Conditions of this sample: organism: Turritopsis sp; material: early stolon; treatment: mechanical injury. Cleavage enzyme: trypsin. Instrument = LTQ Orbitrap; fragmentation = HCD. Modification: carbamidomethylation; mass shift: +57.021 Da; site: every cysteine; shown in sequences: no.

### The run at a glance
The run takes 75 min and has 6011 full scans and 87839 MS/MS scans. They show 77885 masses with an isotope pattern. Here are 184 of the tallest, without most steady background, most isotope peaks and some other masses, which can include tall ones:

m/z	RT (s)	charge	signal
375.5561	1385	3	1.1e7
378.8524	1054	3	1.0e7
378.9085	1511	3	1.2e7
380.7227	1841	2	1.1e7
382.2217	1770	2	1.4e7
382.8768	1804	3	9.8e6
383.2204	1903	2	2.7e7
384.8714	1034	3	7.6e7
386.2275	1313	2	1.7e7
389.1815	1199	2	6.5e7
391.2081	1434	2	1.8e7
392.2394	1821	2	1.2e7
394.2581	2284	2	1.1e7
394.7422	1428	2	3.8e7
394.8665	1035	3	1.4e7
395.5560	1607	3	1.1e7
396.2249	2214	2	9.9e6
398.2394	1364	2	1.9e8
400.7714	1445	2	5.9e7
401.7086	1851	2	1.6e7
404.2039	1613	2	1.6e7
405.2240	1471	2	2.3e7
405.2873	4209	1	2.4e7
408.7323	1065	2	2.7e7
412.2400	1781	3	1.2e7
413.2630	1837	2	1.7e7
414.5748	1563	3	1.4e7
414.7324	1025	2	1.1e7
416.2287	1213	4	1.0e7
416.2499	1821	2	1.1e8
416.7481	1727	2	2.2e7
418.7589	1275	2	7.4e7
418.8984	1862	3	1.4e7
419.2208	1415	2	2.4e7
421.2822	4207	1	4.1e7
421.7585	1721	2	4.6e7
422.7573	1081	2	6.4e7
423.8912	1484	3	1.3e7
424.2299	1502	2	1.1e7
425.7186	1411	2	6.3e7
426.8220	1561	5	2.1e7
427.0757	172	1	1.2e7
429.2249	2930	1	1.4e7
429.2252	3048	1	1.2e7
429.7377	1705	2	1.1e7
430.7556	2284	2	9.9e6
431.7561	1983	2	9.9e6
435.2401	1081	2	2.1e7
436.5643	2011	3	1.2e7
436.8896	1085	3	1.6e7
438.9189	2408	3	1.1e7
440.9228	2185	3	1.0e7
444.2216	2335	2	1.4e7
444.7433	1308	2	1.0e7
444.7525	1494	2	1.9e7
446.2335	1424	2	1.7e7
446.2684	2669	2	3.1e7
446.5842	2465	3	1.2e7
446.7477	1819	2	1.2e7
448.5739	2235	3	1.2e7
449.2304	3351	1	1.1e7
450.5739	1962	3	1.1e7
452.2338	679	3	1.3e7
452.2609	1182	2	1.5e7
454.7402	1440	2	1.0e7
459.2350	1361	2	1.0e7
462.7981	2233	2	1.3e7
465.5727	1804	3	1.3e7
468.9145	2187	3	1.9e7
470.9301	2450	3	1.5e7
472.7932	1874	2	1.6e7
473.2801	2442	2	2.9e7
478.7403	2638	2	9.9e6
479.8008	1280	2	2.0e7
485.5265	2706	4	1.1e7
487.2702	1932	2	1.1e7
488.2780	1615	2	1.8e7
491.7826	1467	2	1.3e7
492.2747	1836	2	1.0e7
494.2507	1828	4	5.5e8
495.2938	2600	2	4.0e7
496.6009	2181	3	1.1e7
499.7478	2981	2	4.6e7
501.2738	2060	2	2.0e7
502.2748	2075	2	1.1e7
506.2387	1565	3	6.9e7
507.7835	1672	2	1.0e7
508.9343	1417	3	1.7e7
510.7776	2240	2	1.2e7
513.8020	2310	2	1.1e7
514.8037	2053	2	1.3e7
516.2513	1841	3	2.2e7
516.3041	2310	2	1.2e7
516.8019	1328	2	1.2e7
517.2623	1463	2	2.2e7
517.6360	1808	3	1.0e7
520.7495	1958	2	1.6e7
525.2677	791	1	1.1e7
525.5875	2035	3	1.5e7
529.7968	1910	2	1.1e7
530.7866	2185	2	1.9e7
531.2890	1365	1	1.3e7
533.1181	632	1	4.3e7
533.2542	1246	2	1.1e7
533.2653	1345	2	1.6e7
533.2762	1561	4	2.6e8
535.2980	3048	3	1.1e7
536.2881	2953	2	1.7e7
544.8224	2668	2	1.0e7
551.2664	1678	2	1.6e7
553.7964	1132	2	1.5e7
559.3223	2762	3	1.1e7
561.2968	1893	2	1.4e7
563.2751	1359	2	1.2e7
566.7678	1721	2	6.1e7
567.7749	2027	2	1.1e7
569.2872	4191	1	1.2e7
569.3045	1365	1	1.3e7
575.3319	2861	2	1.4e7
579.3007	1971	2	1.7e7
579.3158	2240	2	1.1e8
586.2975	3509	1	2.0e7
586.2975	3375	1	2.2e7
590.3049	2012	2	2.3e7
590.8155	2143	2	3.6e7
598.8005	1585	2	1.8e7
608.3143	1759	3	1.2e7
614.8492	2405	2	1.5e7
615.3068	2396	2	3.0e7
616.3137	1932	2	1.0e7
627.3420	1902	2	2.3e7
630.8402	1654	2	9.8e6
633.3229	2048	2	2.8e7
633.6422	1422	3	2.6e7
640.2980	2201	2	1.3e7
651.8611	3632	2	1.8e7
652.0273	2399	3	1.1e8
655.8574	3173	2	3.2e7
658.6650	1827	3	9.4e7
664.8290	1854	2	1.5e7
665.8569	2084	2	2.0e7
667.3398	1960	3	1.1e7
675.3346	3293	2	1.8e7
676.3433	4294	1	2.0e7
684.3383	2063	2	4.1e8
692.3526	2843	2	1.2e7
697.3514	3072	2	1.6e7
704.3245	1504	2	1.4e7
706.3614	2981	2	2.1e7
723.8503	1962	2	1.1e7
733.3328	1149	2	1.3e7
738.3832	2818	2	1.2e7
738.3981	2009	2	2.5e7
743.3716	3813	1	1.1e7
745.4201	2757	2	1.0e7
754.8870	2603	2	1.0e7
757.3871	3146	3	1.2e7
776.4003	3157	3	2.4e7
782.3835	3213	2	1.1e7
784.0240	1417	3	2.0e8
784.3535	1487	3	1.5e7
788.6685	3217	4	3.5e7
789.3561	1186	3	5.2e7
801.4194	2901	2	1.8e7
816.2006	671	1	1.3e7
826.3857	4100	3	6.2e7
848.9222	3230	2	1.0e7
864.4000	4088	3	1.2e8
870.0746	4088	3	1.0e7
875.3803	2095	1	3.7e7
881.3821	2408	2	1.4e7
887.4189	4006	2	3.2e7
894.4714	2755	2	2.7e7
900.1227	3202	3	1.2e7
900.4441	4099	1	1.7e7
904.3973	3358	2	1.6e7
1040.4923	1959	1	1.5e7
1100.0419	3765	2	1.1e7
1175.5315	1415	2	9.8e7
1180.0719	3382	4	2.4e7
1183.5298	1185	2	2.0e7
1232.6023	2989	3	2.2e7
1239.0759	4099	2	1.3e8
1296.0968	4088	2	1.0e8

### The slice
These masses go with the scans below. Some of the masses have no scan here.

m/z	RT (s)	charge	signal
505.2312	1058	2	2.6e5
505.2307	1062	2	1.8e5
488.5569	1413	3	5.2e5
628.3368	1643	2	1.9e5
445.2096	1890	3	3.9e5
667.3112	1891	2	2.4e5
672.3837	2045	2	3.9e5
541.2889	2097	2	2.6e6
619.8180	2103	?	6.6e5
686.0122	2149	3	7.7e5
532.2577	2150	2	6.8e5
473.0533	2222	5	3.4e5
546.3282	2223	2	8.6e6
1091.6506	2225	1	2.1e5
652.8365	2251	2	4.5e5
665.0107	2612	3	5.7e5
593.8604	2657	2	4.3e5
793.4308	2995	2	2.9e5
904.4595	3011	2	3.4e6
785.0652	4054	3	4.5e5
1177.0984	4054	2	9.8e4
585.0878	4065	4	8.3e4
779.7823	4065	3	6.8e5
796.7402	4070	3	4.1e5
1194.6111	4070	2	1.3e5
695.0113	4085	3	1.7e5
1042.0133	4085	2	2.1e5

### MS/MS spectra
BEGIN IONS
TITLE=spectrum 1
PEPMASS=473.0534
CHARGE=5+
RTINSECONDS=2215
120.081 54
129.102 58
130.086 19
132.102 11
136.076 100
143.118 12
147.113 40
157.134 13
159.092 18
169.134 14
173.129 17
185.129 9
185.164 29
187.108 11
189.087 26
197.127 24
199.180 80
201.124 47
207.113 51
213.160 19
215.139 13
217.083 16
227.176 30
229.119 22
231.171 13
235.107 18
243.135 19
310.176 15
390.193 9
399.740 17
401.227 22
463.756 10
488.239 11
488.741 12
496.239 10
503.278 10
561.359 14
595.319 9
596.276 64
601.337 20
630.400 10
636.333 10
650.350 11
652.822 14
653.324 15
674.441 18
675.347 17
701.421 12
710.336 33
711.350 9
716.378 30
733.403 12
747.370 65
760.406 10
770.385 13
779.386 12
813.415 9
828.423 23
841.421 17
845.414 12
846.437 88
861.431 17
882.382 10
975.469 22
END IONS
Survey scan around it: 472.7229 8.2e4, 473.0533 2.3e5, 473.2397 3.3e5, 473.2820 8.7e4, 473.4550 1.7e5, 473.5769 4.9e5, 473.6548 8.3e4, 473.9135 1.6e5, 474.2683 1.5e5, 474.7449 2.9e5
Matches:
  YVHAVAEAYGVPVILHTDHAAK, probability 0.80
Assignments: imm(Y) 136.08, y1-H2O 129.10, y2-NH3 201.12, y1 147.11, y11³⁺ 401.23, y11²⁺ 601.34, y1-NH3 130.09, b8 841.42, b7 770.39, y21³⁺ 733.40, y7 779.39, y9²⁺ 503.28, y7²⁺ 390.19

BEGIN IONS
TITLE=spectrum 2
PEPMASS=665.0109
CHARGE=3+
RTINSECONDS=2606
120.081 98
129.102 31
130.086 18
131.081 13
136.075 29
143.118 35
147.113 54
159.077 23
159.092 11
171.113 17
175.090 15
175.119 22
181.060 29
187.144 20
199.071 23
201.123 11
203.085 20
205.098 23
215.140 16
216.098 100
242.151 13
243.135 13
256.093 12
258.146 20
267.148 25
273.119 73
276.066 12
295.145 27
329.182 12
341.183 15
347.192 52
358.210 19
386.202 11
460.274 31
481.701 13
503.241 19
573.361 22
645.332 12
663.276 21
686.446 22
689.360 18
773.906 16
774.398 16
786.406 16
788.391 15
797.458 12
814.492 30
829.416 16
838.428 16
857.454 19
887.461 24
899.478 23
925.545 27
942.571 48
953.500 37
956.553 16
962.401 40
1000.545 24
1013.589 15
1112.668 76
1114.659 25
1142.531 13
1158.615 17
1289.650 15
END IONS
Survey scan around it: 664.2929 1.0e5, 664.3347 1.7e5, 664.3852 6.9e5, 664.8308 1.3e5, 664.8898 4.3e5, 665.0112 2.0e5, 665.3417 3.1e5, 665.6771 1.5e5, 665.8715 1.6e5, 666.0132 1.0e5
Matches:
  FGIESGLMTTVHATTATQK, probability 0.90
Assignments: imm(F) 120.08, y1 147.11, y1-H2O 129.10, b2 205.10, y2-NH3 258.15, y3-H2O 358.21, y8 857.45, y1-NH3 130.09, y11 1158.62, y15²⁺ 773.91, y16²⁺ 838.43, y16-H2O²⁺ 829.42, y12 1289.65, y12²⁺ 645.33

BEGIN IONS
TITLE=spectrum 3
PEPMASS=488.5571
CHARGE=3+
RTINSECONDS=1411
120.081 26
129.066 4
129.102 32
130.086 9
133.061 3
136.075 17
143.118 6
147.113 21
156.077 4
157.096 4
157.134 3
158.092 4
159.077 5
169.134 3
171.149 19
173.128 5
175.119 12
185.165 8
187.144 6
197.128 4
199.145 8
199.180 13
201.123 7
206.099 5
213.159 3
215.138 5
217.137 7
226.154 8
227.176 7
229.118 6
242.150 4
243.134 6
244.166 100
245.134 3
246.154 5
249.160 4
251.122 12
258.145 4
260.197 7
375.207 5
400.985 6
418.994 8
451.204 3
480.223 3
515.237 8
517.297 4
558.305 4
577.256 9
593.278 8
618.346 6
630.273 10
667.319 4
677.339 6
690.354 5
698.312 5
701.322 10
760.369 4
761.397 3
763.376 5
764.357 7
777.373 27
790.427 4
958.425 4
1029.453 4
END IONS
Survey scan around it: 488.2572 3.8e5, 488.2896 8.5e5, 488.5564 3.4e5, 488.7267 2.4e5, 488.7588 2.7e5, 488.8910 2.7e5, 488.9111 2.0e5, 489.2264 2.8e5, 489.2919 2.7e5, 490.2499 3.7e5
Matches:
  MFGVAGHENTTGDK, probability 0.90
Assignments: y1-H2O 129.10, imm(F) 120.08, y1 147.11, a2 251.12, y1-NH3 130.09, y10²⁺ 515.24, y12²⁺ 593.28, y7 764.36, y9 958.43, y10 1029.45, y8²⁺ 451.20

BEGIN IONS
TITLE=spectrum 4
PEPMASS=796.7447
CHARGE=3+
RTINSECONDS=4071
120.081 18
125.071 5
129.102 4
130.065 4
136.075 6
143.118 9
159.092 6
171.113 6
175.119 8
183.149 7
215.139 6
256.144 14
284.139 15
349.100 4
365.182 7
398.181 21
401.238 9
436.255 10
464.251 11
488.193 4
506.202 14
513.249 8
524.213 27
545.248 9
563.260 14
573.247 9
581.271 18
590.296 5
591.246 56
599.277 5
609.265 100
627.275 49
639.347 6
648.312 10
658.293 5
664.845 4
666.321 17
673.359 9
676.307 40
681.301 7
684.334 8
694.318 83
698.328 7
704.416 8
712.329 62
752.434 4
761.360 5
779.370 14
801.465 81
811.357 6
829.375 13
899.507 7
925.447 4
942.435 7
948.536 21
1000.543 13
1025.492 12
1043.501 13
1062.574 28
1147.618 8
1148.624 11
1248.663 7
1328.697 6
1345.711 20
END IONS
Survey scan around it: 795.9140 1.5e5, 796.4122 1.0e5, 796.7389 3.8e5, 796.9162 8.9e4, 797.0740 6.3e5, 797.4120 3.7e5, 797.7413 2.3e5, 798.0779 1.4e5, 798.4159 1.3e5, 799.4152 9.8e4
Matches:
  QPVGVCGMITPWNFPLAMITR, probability 0.99
Assignments: y7 801.47, y9 1062.57, y8 948.54, internal PWN 398.18, y11 1345.71, imm(F) 120.08, b8 829.38, b10 1043.50, b10-H2O 1025.49, b5-NH3 464.25, y11²⁺ 673.36, internal PWNF 545.25, y7²⁺ 401.24, y1 175.12, y6 704.42, internal PVGVC 513.25, b7 698.33, b7-NH3 681.30, y10 1248.66, b4-NH3 365.18, imm(W) 159.09, y11-NH3 1328.70, b8-H2O 811.36, internal CGM 349.10, y11-NH3²⁺ 664.85

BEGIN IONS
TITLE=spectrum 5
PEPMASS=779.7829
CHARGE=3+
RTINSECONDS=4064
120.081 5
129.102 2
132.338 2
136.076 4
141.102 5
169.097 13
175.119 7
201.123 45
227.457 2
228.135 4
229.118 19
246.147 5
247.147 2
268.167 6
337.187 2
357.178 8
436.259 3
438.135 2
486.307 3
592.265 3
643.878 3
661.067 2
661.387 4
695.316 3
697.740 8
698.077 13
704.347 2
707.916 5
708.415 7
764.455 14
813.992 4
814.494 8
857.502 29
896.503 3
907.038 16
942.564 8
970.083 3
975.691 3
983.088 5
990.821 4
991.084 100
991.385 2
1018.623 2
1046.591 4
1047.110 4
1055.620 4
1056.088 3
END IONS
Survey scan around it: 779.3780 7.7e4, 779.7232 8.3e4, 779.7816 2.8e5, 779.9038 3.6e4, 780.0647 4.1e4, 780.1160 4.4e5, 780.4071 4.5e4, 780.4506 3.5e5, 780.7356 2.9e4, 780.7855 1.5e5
Matches:
  DLQPAVSVLQLFLSSPRPTLR, probability 0.99
Assignments: y18²⁺ 991.08, a2 201.12, y15²⁺ 857.50, b2 229.12, y16²⁺ 907.04, y13²⁺ 764.46, internal PA 169.10, b3 357.18, y17²⁺ 942.56, y14²⁺ isotope 814.49, y1 175.12, y12²⁺ isotope 708.42, internal PAV 268.17, y12²⁺ 707.92, imm(F) 120.08, internal PA-CO 141.10, y14²⁺ 813.99, y19-NH3²⁺ 1046.59, y8-NH3 896.50, y11²⁺ 643.88, y4 486.31

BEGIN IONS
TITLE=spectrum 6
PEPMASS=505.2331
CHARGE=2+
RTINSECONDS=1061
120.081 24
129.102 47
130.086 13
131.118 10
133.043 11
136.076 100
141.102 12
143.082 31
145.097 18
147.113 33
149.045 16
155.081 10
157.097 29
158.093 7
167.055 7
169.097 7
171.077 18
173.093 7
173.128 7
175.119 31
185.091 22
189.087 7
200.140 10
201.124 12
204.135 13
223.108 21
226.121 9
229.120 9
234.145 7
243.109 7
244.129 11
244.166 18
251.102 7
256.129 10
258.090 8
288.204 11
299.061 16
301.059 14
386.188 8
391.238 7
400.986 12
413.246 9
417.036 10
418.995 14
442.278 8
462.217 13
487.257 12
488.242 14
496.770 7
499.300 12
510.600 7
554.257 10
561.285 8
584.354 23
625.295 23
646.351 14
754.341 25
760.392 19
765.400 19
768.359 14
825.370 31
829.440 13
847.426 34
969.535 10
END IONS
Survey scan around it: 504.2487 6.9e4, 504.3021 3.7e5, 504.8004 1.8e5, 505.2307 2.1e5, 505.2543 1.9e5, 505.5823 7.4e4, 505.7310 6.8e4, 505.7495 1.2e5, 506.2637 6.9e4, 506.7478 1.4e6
Matches:
  SPAEAESYR, probability 0.99
Assignments: imm(Y) 136.08, y1 175.12, y7 825.37, a2 157.10, y6 754.34, y5 625.30, b2 185.09, b3 256.13, y4 554.26, y1-NH3 158.09

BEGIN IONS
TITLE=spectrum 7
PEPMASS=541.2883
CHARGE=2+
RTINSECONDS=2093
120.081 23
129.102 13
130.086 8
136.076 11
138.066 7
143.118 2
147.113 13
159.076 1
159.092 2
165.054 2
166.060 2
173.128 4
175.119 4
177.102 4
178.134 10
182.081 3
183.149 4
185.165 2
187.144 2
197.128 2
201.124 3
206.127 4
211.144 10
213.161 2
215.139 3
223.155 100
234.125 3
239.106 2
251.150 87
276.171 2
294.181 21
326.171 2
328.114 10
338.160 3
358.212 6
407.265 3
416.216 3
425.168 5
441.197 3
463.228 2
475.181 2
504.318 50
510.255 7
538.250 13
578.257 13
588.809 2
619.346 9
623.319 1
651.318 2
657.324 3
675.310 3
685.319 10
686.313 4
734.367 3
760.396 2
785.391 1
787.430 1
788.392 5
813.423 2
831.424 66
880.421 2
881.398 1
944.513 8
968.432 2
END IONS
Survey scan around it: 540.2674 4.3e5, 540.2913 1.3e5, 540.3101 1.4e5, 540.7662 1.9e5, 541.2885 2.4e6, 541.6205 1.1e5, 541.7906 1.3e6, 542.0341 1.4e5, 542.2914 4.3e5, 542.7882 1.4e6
Matches:
  HLPN(deam)DPLFK, probability 0.99
Assignments: a2 223.16, b2 251.15, y7 831.42, y4 504.32, imm(F) 120.08, y2 294.18, y1 147.11, internal PN(deam)DPL 538.25, b5 578.26, y1-H2O 129.10, internal LP 211.14, internal PN(deam)DPLF 685.32, internal PN(deam)D 328.11, y5 619.35, y1-NH3 130.09, y8 944.51, internal PLF 358.21, internal PN(deam)DP 425.17, b7 788.39, internal LP-CO 183.15, b6²⁺ 338.16, b6 675.31, internal LPN(deam)D 441.20, y7²⁺ 416.22, y3 407.27, y6 734.37, internal LPN(deam) 326.17, y2-H2O 276.17, a7 760.40, b4 463.23

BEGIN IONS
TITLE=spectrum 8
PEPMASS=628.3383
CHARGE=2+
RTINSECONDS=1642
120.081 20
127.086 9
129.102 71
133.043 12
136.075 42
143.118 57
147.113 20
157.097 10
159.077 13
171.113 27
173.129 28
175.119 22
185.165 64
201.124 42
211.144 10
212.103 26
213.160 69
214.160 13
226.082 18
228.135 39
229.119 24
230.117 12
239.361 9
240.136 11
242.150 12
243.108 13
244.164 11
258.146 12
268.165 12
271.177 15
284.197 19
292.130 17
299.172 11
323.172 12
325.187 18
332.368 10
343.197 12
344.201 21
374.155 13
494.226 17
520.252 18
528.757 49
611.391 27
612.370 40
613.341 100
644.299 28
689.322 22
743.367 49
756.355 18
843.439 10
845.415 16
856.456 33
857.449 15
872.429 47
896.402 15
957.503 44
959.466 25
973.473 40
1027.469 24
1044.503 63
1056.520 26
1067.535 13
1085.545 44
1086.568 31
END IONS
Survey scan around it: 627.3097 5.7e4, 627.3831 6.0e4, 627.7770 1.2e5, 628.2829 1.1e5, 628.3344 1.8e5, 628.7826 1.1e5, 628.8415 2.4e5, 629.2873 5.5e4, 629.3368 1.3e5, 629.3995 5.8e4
Matches:
  AVGATIVNRPEE, probability 0.99
Assignments: a2 143.12, y6 743.37, y10 1085.55, y8 957.50, b7 612.37, b3 228.14, y7 856.46, y5 644.30, b2 171.11, a4 271.18, y3 374.16, y10-H2O 1067.54, internal GATI 343.20, b4 299.17

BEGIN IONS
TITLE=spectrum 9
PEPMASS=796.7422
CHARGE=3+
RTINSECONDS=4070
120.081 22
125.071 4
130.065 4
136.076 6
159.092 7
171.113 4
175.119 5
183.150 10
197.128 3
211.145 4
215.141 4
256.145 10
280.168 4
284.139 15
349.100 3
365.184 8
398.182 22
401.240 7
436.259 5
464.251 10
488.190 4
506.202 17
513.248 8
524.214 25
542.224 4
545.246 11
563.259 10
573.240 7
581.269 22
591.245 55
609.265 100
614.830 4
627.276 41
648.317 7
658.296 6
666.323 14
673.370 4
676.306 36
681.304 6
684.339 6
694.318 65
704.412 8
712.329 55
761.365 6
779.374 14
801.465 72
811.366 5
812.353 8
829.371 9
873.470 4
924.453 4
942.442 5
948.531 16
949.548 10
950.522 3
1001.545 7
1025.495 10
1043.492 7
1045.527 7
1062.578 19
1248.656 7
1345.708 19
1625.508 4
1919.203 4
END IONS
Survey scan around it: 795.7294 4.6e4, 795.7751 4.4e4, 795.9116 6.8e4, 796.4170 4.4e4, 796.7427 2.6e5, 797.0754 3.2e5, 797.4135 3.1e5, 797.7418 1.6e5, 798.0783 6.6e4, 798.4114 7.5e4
Same precursor as scan 4 and at about the same time. Recurring here: scan 4's y1, y6, y7, y7²⁺, y8, y9, y10 and y11.
Matches:
  QPVGVCGMITPWNFPLAMITR, probability 0.90
Assignments: y7 801.47, internal PWN 398.18, imm(F) 120.08, y11 1345.71, y9 1062.58, y8 948.53, internal PWNF 545.25, b5-NH3 464.25, b10-H2O 1025.50, b8 829.37, b4-NH3 365.18, y6 704.41, internal PVGVC 513.25, y7²⁺ 401.24, b10 1043.49, y10 1248.66, imm(W) 159.09, b7-NH3 681.30, y1 175.12, b8-H2O 811.37, b9-H2O 924.45, internal CGM 349.10

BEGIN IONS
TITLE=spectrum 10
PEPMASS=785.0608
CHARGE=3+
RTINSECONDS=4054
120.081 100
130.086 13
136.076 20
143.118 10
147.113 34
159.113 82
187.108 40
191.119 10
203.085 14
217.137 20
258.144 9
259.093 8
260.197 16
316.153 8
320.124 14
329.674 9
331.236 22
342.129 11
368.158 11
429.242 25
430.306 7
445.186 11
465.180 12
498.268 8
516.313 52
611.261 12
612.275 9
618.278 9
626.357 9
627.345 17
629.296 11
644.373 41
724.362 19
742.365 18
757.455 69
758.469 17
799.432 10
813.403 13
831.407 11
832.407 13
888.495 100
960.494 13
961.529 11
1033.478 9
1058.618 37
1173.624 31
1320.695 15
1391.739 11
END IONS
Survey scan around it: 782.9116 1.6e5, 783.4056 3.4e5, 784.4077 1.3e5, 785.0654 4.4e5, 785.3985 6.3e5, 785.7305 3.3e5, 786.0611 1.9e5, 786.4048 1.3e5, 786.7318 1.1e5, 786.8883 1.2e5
Matches:
  SVEETTLAMAFDGIMLQGQALK, probability 0.99
Assignments: y8 888.50, imm(F) 120.08, a2 159.11, y7 757.46, y5 516.31, y6 644.37, b2 187.11, y10 1058.62, y1 147.11, y11 1173.62, y3 331.24, b7-H2O 742.37, y6-NH3 627.35, y2 260.20, y12 1320.70, internal FDG 320.12, internal AM 203.09, y1-NH3 130.09, b8-H2O 813.40, internal MAFD 465.18, b8 831.41, y13 1391.74, b4 445.19, b10 1033.48, b3 316.15, internal EE 259.09

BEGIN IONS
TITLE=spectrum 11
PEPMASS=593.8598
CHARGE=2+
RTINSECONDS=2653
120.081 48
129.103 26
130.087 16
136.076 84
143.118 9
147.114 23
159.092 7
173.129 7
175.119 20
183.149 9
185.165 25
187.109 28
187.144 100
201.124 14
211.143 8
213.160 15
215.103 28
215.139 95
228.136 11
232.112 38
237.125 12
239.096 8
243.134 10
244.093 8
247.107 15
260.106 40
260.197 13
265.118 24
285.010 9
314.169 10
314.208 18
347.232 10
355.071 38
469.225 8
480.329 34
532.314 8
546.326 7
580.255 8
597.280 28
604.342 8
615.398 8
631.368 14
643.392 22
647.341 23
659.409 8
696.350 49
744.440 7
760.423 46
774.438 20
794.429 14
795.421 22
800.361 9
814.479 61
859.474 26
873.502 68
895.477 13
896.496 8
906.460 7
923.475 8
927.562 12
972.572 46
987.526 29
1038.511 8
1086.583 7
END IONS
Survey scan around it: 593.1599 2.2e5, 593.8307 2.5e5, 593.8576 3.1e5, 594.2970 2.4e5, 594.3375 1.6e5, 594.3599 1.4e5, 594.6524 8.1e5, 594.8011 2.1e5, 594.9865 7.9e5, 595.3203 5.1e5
Matches:
  TLVLLDNASIK, probability 0.99
Assignments: a2 187.14, b2 215.14, y8 873.50, y9 972.57, y7 760.42, y1-H2O 129.10, y6 647.34, y1 147.11, b3 314.21, y1-NH3 130.09, y2 260.20, y3 347.23, y5 532.31

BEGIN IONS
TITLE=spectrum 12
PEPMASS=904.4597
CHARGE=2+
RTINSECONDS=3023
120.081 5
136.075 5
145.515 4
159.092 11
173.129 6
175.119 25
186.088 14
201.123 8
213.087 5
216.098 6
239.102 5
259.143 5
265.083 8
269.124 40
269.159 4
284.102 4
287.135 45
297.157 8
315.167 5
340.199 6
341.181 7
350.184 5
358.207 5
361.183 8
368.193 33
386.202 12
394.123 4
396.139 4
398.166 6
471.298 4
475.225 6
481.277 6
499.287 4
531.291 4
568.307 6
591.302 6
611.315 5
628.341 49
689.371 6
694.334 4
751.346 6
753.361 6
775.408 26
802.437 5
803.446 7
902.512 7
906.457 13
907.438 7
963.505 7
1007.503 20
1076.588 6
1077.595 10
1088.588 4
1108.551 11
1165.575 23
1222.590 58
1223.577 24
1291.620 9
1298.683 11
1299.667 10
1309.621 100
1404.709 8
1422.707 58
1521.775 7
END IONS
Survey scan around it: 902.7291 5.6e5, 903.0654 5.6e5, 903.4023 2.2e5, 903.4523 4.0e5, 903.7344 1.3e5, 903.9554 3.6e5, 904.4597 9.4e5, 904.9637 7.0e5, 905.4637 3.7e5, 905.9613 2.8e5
Matches:
  ANTVLSGGTTMFPGIADR, probability 0.99
Assignments: y13 1309.62, y12 1222.59, y14 1422.71, y6 628.34, b3 287.14, b3-H2O 269.12, b4-H2O 368.19, y7 775.41, y1 175.12, y11 1165.58, y9 1007.50, b2 186.09, y8 906.46, b4 386.20, y10 1108.55, y13-H2O 1291.62, y14-H2O 1404.71, y3 361.18, internal TV 201.12, internal NTV-H2O 297.16, y15 1521.78, internal NT 216.10, b5-H2O 481.28, internal TV-CO 173.13, b6-H2O 568.31, internal NTV 315.17, a4 358.21, y6-NH3 611.32, imm(F) 120.08, a3 259.14, b5 499.29, y5 531.29

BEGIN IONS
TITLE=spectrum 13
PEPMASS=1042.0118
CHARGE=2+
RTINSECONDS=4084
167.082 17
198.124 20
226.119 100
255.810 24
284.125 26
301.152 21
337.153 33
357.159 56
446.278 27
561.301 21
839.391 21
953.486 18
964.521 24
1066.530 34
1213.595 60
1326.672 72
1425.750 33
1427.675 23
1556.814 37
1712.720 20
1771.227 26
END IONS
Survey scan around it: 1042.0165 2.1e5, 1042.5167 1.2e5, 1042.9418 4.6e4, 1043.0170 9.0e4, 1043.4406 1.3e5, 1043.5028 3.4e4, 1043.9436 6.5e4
Matches:
  ATEPQMVLFNLYDDWLK, probability 0.85
  ATEPQMVLFNIYDDWLK, probability 0.05
I/L variants: identical fragment masses.
Assignments, taking the likeliest candidate: internal PQ 226.12, y10 1326.67, y9 1213.60, internal PQM 357.16, y8 1066.53, y11 1425.75, y3 446.28, b3-H2O 284.13, y6 839.39, y4 561.30, internal PQ-CO 198.12

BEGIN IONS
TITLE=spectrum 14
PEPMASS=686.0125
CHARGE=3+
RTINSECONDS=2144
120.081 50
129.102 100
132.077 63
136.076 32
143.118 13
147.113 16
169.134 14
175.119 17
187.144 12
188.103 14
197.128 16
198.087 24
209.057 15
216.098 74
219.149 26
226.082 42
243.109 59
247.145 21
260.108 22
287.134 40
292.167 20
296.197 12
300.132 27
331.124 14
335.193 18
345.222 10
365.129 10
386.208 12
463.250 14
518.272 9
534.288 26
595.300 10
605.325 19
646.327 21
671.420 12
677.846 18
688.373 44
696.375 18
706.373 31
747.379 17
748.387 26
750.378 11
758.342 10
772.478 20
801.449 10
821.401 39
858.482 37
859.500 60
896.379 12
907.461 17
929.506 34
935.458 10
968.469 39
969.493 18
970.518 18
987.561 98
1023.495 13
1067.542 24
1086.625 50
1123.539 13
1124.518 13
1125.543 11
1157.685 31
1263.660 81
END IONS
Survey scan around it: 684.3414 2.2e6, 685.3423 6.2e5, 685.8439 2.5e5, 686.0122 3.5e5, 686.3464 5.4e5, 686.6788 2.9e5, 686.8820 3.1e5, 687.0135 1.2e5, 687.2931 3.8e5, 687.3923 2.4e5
Matches:
  NQGMAYKPVVFDTAAQTSK, probability 0.99
Assignments: y1-H2O 129.10, y12 1263.66, b2 243.11, imm(F) 120.08, b2-NH3 226.08, y9 968.47, y8 821.40, imm(Y) 136.08, y7 706.37, b3 300.13, y5 534.29, y10 1067.54, internal GMA 260.11, y6 605.33, y3 335.19, y13²⁺ 696.38, y17²⁺ 907.46, y1 147.11, y4 463.25, internal PVV 296.20

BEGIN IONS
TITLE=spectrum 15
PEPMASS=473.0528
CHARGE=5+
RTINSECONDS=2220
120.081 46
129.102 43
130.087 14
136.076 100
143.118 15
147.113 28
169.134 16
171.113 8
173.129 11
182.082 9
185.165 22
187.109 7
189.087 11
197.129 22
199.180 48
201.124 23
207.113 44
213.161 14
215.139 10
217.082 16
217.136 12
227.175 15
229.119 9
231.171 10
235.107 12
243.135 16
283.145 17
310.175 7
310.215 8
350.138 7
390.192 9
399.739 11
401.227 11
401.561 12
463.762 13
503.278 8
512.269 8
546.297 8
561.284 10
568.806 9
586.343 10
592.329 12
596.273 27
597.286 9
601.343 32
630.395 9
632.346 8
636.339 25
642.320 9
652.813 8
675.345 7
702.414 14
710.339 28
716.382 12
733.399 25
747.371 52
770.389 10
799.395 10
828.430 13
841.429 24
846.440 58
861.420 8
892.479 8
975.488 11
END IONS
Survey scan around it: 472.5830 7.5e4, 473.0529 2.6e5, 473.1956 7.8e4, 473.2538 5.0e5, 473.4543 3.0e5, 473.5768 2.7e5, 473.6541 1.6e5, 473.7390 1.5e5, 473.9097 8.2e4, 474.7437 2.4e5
Matches:
  YVHAVAEAYGVPVILHTDHAAK, probability 0.90
Assignments: imm(Y) 136.08, y1-H2O 129.10, y11²⁺ 601.34, y1 147.11, y21³⁺ 733.40, b8 841.43, y2-NH3 201.12, y1-NH3 130.09, y11³⁺ isotope 401.56, y11-H2O²⁺ 592.33, y11³⁺ 401.23, b7 770.39, y6 642.32, y7²⁺ 390.19, y9²⁺ 503.28, y8 892.48, internal PVI 310.22

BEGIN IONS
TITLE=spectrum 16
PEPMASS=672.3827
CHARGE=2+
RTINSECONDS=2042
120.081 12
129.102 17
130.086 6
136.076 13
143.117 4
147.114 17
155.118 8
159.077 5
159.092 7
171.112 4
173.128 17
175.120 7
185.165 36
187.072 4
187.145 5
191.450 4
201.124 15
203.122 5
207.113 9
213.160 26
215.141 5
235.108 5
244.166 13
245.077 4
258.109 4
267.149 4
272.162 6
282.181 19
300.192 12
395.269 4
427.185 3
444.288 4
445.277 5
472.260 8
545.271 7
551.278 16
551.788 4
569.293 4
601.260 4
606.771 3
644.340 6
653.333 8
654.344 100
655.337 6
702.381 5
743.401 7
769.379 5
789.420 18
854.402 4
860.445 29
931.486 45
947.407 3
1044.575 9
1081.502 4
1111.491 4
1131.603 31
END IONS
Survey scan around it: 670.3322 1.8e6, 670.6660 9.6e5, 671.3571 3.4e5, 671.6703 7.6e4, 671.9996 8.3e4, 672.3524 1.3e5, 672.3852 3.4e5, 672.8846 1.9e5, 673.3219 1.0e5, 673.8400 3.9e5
Matches:
  VLSIAASQENAIK, probability 0.99
Assignments: y9 931.49, a2 185.17, y11 1131.60, y8 860.45, b2 213.16, b3-H2O 282.18, y7 789.42, internal LS-CO 173.13, y1 147.11, y1-H2O 129.10, internal LS 201.12, b3 300.19, y10 1044.58, internal SIA 272.16, y1-NH3 130.09, internal AS 159.08, y4 445.28, y6 702.38, b4-H2O 395.27, internal QE 258.11

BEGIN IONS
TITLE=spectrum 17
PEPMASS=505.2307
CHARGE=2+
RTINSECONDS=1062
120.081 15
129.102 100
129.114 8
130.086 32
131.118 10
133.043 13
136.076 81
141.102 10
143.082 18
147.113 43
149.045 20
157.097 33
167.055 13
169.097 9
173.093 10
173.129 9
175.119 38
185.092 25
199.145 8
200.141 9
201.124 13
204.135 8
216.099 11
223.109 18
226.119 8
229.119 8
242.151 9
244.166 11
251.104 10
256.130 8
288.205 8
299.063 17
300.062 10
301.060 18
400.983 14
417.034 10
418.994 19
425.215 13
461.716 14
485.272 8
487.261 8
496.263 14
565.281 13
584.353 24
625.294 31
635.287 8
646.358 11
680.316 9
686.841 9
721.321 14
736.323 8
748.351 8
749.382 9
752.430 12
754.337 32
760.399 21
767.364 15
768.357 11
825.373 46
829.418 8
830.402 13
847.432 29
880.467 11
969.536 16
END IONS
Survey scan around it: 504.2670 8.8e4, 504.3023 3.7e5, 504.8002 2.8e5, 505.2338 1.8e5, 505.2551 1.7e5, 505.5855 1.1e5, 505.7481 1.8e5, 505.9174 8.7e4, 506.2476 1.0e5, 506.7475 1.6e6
Same precursor as scan 6 and at about the same time. Shared peaks include scan 6's b2, b3, y1, y5, y6 and y7.
Matches:
  SPAEAESYR, probability 0.99
Assignments: imm(Y) 136.08, y7 825.37, y1 175.12, a2 157.10, y6 754.34, y5 625.29, b2 185.09, y8²⁺ 461.72, y3 425.22, b3 256.13, imm(R) 129.11, y6-H2O 736.32

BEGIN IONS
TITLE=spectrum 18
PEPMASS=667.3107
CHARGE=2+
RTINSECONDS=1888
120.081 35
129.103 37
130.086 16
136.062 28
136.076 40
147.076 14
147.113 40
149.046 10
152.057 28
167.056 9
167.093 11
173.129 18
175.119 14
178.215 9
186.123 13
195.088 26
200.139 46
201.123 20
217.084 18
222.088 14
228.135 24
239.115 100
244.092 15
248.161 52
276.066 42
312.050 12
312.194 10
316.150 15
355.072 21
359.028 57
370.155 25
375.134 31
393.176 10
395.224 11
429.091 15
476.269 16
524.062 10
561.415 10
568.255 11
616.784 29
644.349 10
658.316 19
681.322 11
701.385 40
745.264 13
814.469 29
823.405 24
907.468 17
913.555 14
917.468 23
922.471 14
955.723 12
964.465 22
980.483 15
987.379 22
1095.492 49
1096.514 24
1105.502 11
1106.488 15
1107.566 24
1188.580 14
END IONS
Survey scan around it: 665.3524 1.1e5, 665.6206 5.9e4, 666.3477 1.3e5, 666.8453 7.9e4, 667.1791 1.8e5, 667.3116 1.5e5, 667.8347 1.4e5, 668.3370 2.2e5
Matches:
  THMEDMIEVTK, probability 0.99
Assignments: b2 239.12, y2 248.16, y9 1095.49, y1 147.11, y1-H2O 129.10, y10²⁺ 616.78, b3 370.16, b8 987.38, y8 964.47, prec-H2O²⁺ 658.32, y4 476.27, y1-NH3 130.09, b6 745.26

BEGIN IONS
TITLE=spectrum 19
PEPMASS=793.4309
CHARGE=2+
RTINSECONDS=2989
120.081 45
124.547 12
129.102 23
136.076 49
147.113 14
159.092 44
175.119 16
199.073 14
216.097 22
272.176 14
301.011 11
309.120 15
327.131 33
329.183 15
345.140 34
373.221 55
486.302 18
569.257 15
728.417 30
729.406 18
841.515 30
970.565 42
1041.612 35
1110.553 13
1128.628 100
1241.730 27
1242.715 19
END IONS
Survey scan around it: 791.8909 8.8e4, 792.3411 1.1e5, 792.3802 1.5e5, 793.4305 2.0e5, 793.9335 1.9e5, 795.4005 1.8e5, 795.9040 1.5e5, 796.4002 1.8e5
Matches:
  ESQISAEIELLPTR, probability 0.99
Assignments: y10 1128.63, y3 373.22, y8 970.57, y9 1041.61, b3 345.14, b3-H2O 327.13, y6 728.42, y7 841.52, y11 1241.73, internal SQ 216.10, y4 486.30, y1 175.12, internal SQI 329.18, b2-H2O 199.07

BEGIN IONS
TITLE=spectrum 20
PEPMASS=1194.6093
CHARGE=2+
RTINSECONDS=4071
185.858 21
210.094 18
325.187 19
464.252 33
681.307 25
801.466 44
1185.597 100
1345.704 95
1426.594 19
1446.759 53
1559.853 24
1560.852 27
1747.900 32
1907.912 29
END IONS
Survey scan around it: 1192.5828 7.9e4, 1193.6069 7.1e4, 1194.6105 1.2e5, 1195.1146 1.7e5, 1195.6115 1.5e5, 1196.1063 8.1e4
Matches:
  QPVGVCGMITPWNFPLAMITR, probability 0.90
Assignments: prec-H2O²⁺ 1185.60, y11 1345.70, y12 1446.76, y7 801.47, b5-NH3 464.25, y15 1747.90, y16 1907.91, y13 isotope 1560.85, b7-NH3 681.31, y13 1559.85, b3 325.19

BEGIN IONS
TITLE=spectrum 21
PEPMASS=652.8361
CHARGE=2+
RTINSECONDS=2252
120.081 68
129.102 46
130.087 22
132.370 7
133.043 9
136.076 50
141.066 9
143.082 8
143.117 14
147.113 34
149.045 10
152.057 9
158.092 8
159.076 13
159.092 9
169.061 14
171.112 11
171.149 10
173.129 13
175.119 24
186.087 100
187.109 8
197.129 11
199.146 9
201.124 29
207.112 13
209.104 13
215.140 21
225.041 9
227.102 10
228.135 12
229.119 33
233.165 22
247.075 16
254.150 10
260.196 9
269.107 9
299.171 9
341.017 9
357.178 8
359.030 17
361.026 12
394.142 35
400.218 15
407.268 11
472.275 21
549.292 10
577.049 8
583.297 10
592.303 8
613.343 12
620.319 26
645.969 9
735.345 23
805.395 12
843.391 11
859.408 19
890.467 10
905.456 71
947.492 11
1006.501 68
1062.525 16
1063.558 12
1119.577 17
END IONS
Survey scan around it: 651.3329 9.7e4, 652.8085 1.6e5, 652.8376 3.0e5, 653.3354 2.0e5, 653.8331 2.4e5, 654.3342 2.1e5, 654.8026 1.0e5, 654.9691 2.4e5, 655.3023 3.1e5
Matches:
  ANITGLDACITR, probability 0.99
Assignments: b2 186.09, y8 905.46, y9 1006.50, y5 620.32, y1 175.12, y6 735.35, y10 1119.58, b4 400.22, b2-NH3 169.06, b3 299.17, imm(C(cam)) 133.04, internal GLDA 357.18, a2 158.09

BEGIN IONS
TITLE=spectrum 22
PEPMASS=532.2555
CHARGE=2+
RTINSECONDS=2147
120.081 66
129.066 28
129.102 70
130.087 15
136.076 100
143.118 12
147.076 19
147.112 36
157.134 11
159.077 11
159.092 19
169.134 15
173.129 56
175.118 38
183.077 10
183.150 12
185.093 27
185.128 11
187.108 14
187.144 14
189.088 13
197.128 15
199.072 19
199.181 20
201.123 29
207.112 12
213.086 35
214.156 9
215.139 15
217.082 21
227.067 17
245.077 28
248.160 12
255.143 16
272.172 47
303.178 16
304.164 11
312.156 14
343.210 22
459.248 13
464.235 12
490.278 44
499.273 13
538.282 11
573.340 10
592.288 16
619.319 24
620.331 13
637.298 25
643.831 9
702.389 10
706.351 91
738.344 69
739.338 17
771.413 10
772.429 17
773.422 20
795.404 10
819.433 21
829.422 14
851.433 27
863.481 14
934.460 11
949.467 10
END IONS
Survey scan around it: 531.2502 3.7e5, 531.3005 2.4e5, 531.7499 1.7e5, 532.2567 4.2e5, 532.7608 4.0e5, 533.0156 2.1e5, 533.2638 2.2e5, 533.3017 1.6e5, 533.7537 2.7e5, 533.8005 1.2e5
Matches:
  EDISEFAPR, probability 0.99
Assignments: y6 706.35, imm(F) 120.08, y2 272.17, y4 490.28, y1 175.12, b2 245.08, y5 619.32, y3 343.21, a2 217.08, y7 819.43, b2-H2O 227.07, y2-NH3 255.14, y8 934.46

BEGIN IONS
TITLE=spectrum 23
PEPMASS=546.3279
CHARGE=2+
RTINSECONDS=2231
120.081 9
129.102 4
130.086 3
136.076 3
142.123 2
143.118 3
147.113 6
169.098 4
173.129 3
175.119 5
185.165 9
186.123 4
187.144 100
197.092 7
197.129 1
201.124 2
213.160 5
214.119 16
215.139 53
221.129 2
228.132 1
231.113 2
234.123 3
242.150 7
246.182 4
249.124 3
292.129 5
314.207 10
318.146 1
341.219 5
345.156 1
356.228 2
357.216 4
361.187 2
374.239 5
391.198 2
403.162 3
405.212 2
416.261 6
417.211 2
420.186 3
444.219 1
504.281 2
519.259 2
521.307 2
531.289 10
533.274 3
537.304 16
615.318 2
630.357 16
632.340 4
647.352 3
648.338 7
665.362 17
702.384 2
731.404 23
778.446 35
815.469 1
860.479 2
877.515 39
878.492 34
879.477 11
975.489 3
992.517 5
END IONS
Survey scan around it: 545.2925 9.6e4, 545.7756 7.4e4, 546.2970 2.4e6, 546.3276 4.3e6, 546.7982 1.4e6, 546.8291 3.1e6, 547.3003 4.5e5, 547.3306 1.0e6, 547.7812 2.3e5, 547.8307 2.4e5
Matches:
  TLVLQYQVK, probability 0.99
Assignments: a2 187.14, b2 215.14, y7 877.52, y6 778.45, y5 665.36, y4 537.30, b3 314.21, internal LV-CO 185.17, internal LQ 242.15, y5-NH3 648.34, y1 147.11, internal LV 213.16, internal VLQ 341.22, internal QY 292.13, y3 374.24, y1-H2O 129.10, y2 246.18, y3-NH3 357.22, imm(Y) 136.08, internal QYQ 420.19, y1-NH3 130.09, internal LQYQ 533.27, internal YQV 391.20, y3-H2O 356.23, internal VLQY 504.28, internal LQY 405.21, internal QYQV 519.26, b2-H2O 197.13, internal QV 228.13
Apparently also in the isolation window: VNFTVDQIR [z=2] - y1 175.12, b2 214.12, b3 361.19, y3 416.26, y4 531.29, y5 630.36, y6 731.40, y8 992.52

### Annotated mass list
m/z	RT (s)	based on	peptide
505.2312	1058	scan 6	SPAEAESYR
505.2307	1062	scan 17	SPAEAESYR
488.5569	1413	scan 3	MFGVAGHENTTGDK
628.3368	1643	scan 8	AVGATIVNRPEE
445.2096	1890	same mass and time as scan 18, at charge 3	THMEDMIEVTK
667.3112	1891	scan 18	THMEDMIEVTK
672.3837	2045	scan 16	VLSIAASQENAIK
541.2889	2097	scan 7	HLPN(deam)DPLFK
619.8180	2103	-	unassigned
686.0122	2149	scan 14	NQGMAYKPVVFDTAAQTSK
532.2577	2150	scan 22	EDISEFAPR
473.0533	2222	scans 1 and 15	YVHAVAEAYGVPVILHTDHAAK
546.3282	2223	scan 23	TLVLQYQVK
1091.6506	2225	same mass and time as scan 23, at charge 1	TLVLQYQVK
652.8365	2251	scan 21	ANITGLDACITR
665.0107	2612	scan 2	FGIESGLMTTVHATTATQK
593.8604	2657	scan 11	TLVLLDNASIK
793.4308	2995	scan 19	ESQISAEIELLPTR
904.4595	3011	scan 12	ANTVLSGGTTMFPGIADR
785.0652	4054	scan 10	SVEETTLAMAFDGIMLQGQALK
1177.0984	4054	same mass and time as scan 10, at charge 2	SVEETTLAMAFDGIMLQGQALK
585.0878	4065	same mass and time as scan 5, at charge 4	DLQPAVSVLQLFLSSPRPTLR
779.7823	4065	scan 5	DLQPAVSVLQLFLSSPRPTLR
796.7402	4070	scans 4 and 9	QPVGVCGMITPWNFPLAMITR
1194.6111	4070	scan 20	QPVGVCGMITPWNFPLAMITR
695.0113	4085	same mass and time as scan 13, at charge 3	ATEPQMVLFNLYDDWLK
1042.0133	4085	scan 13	ATEPQMVLFNLYDDWLK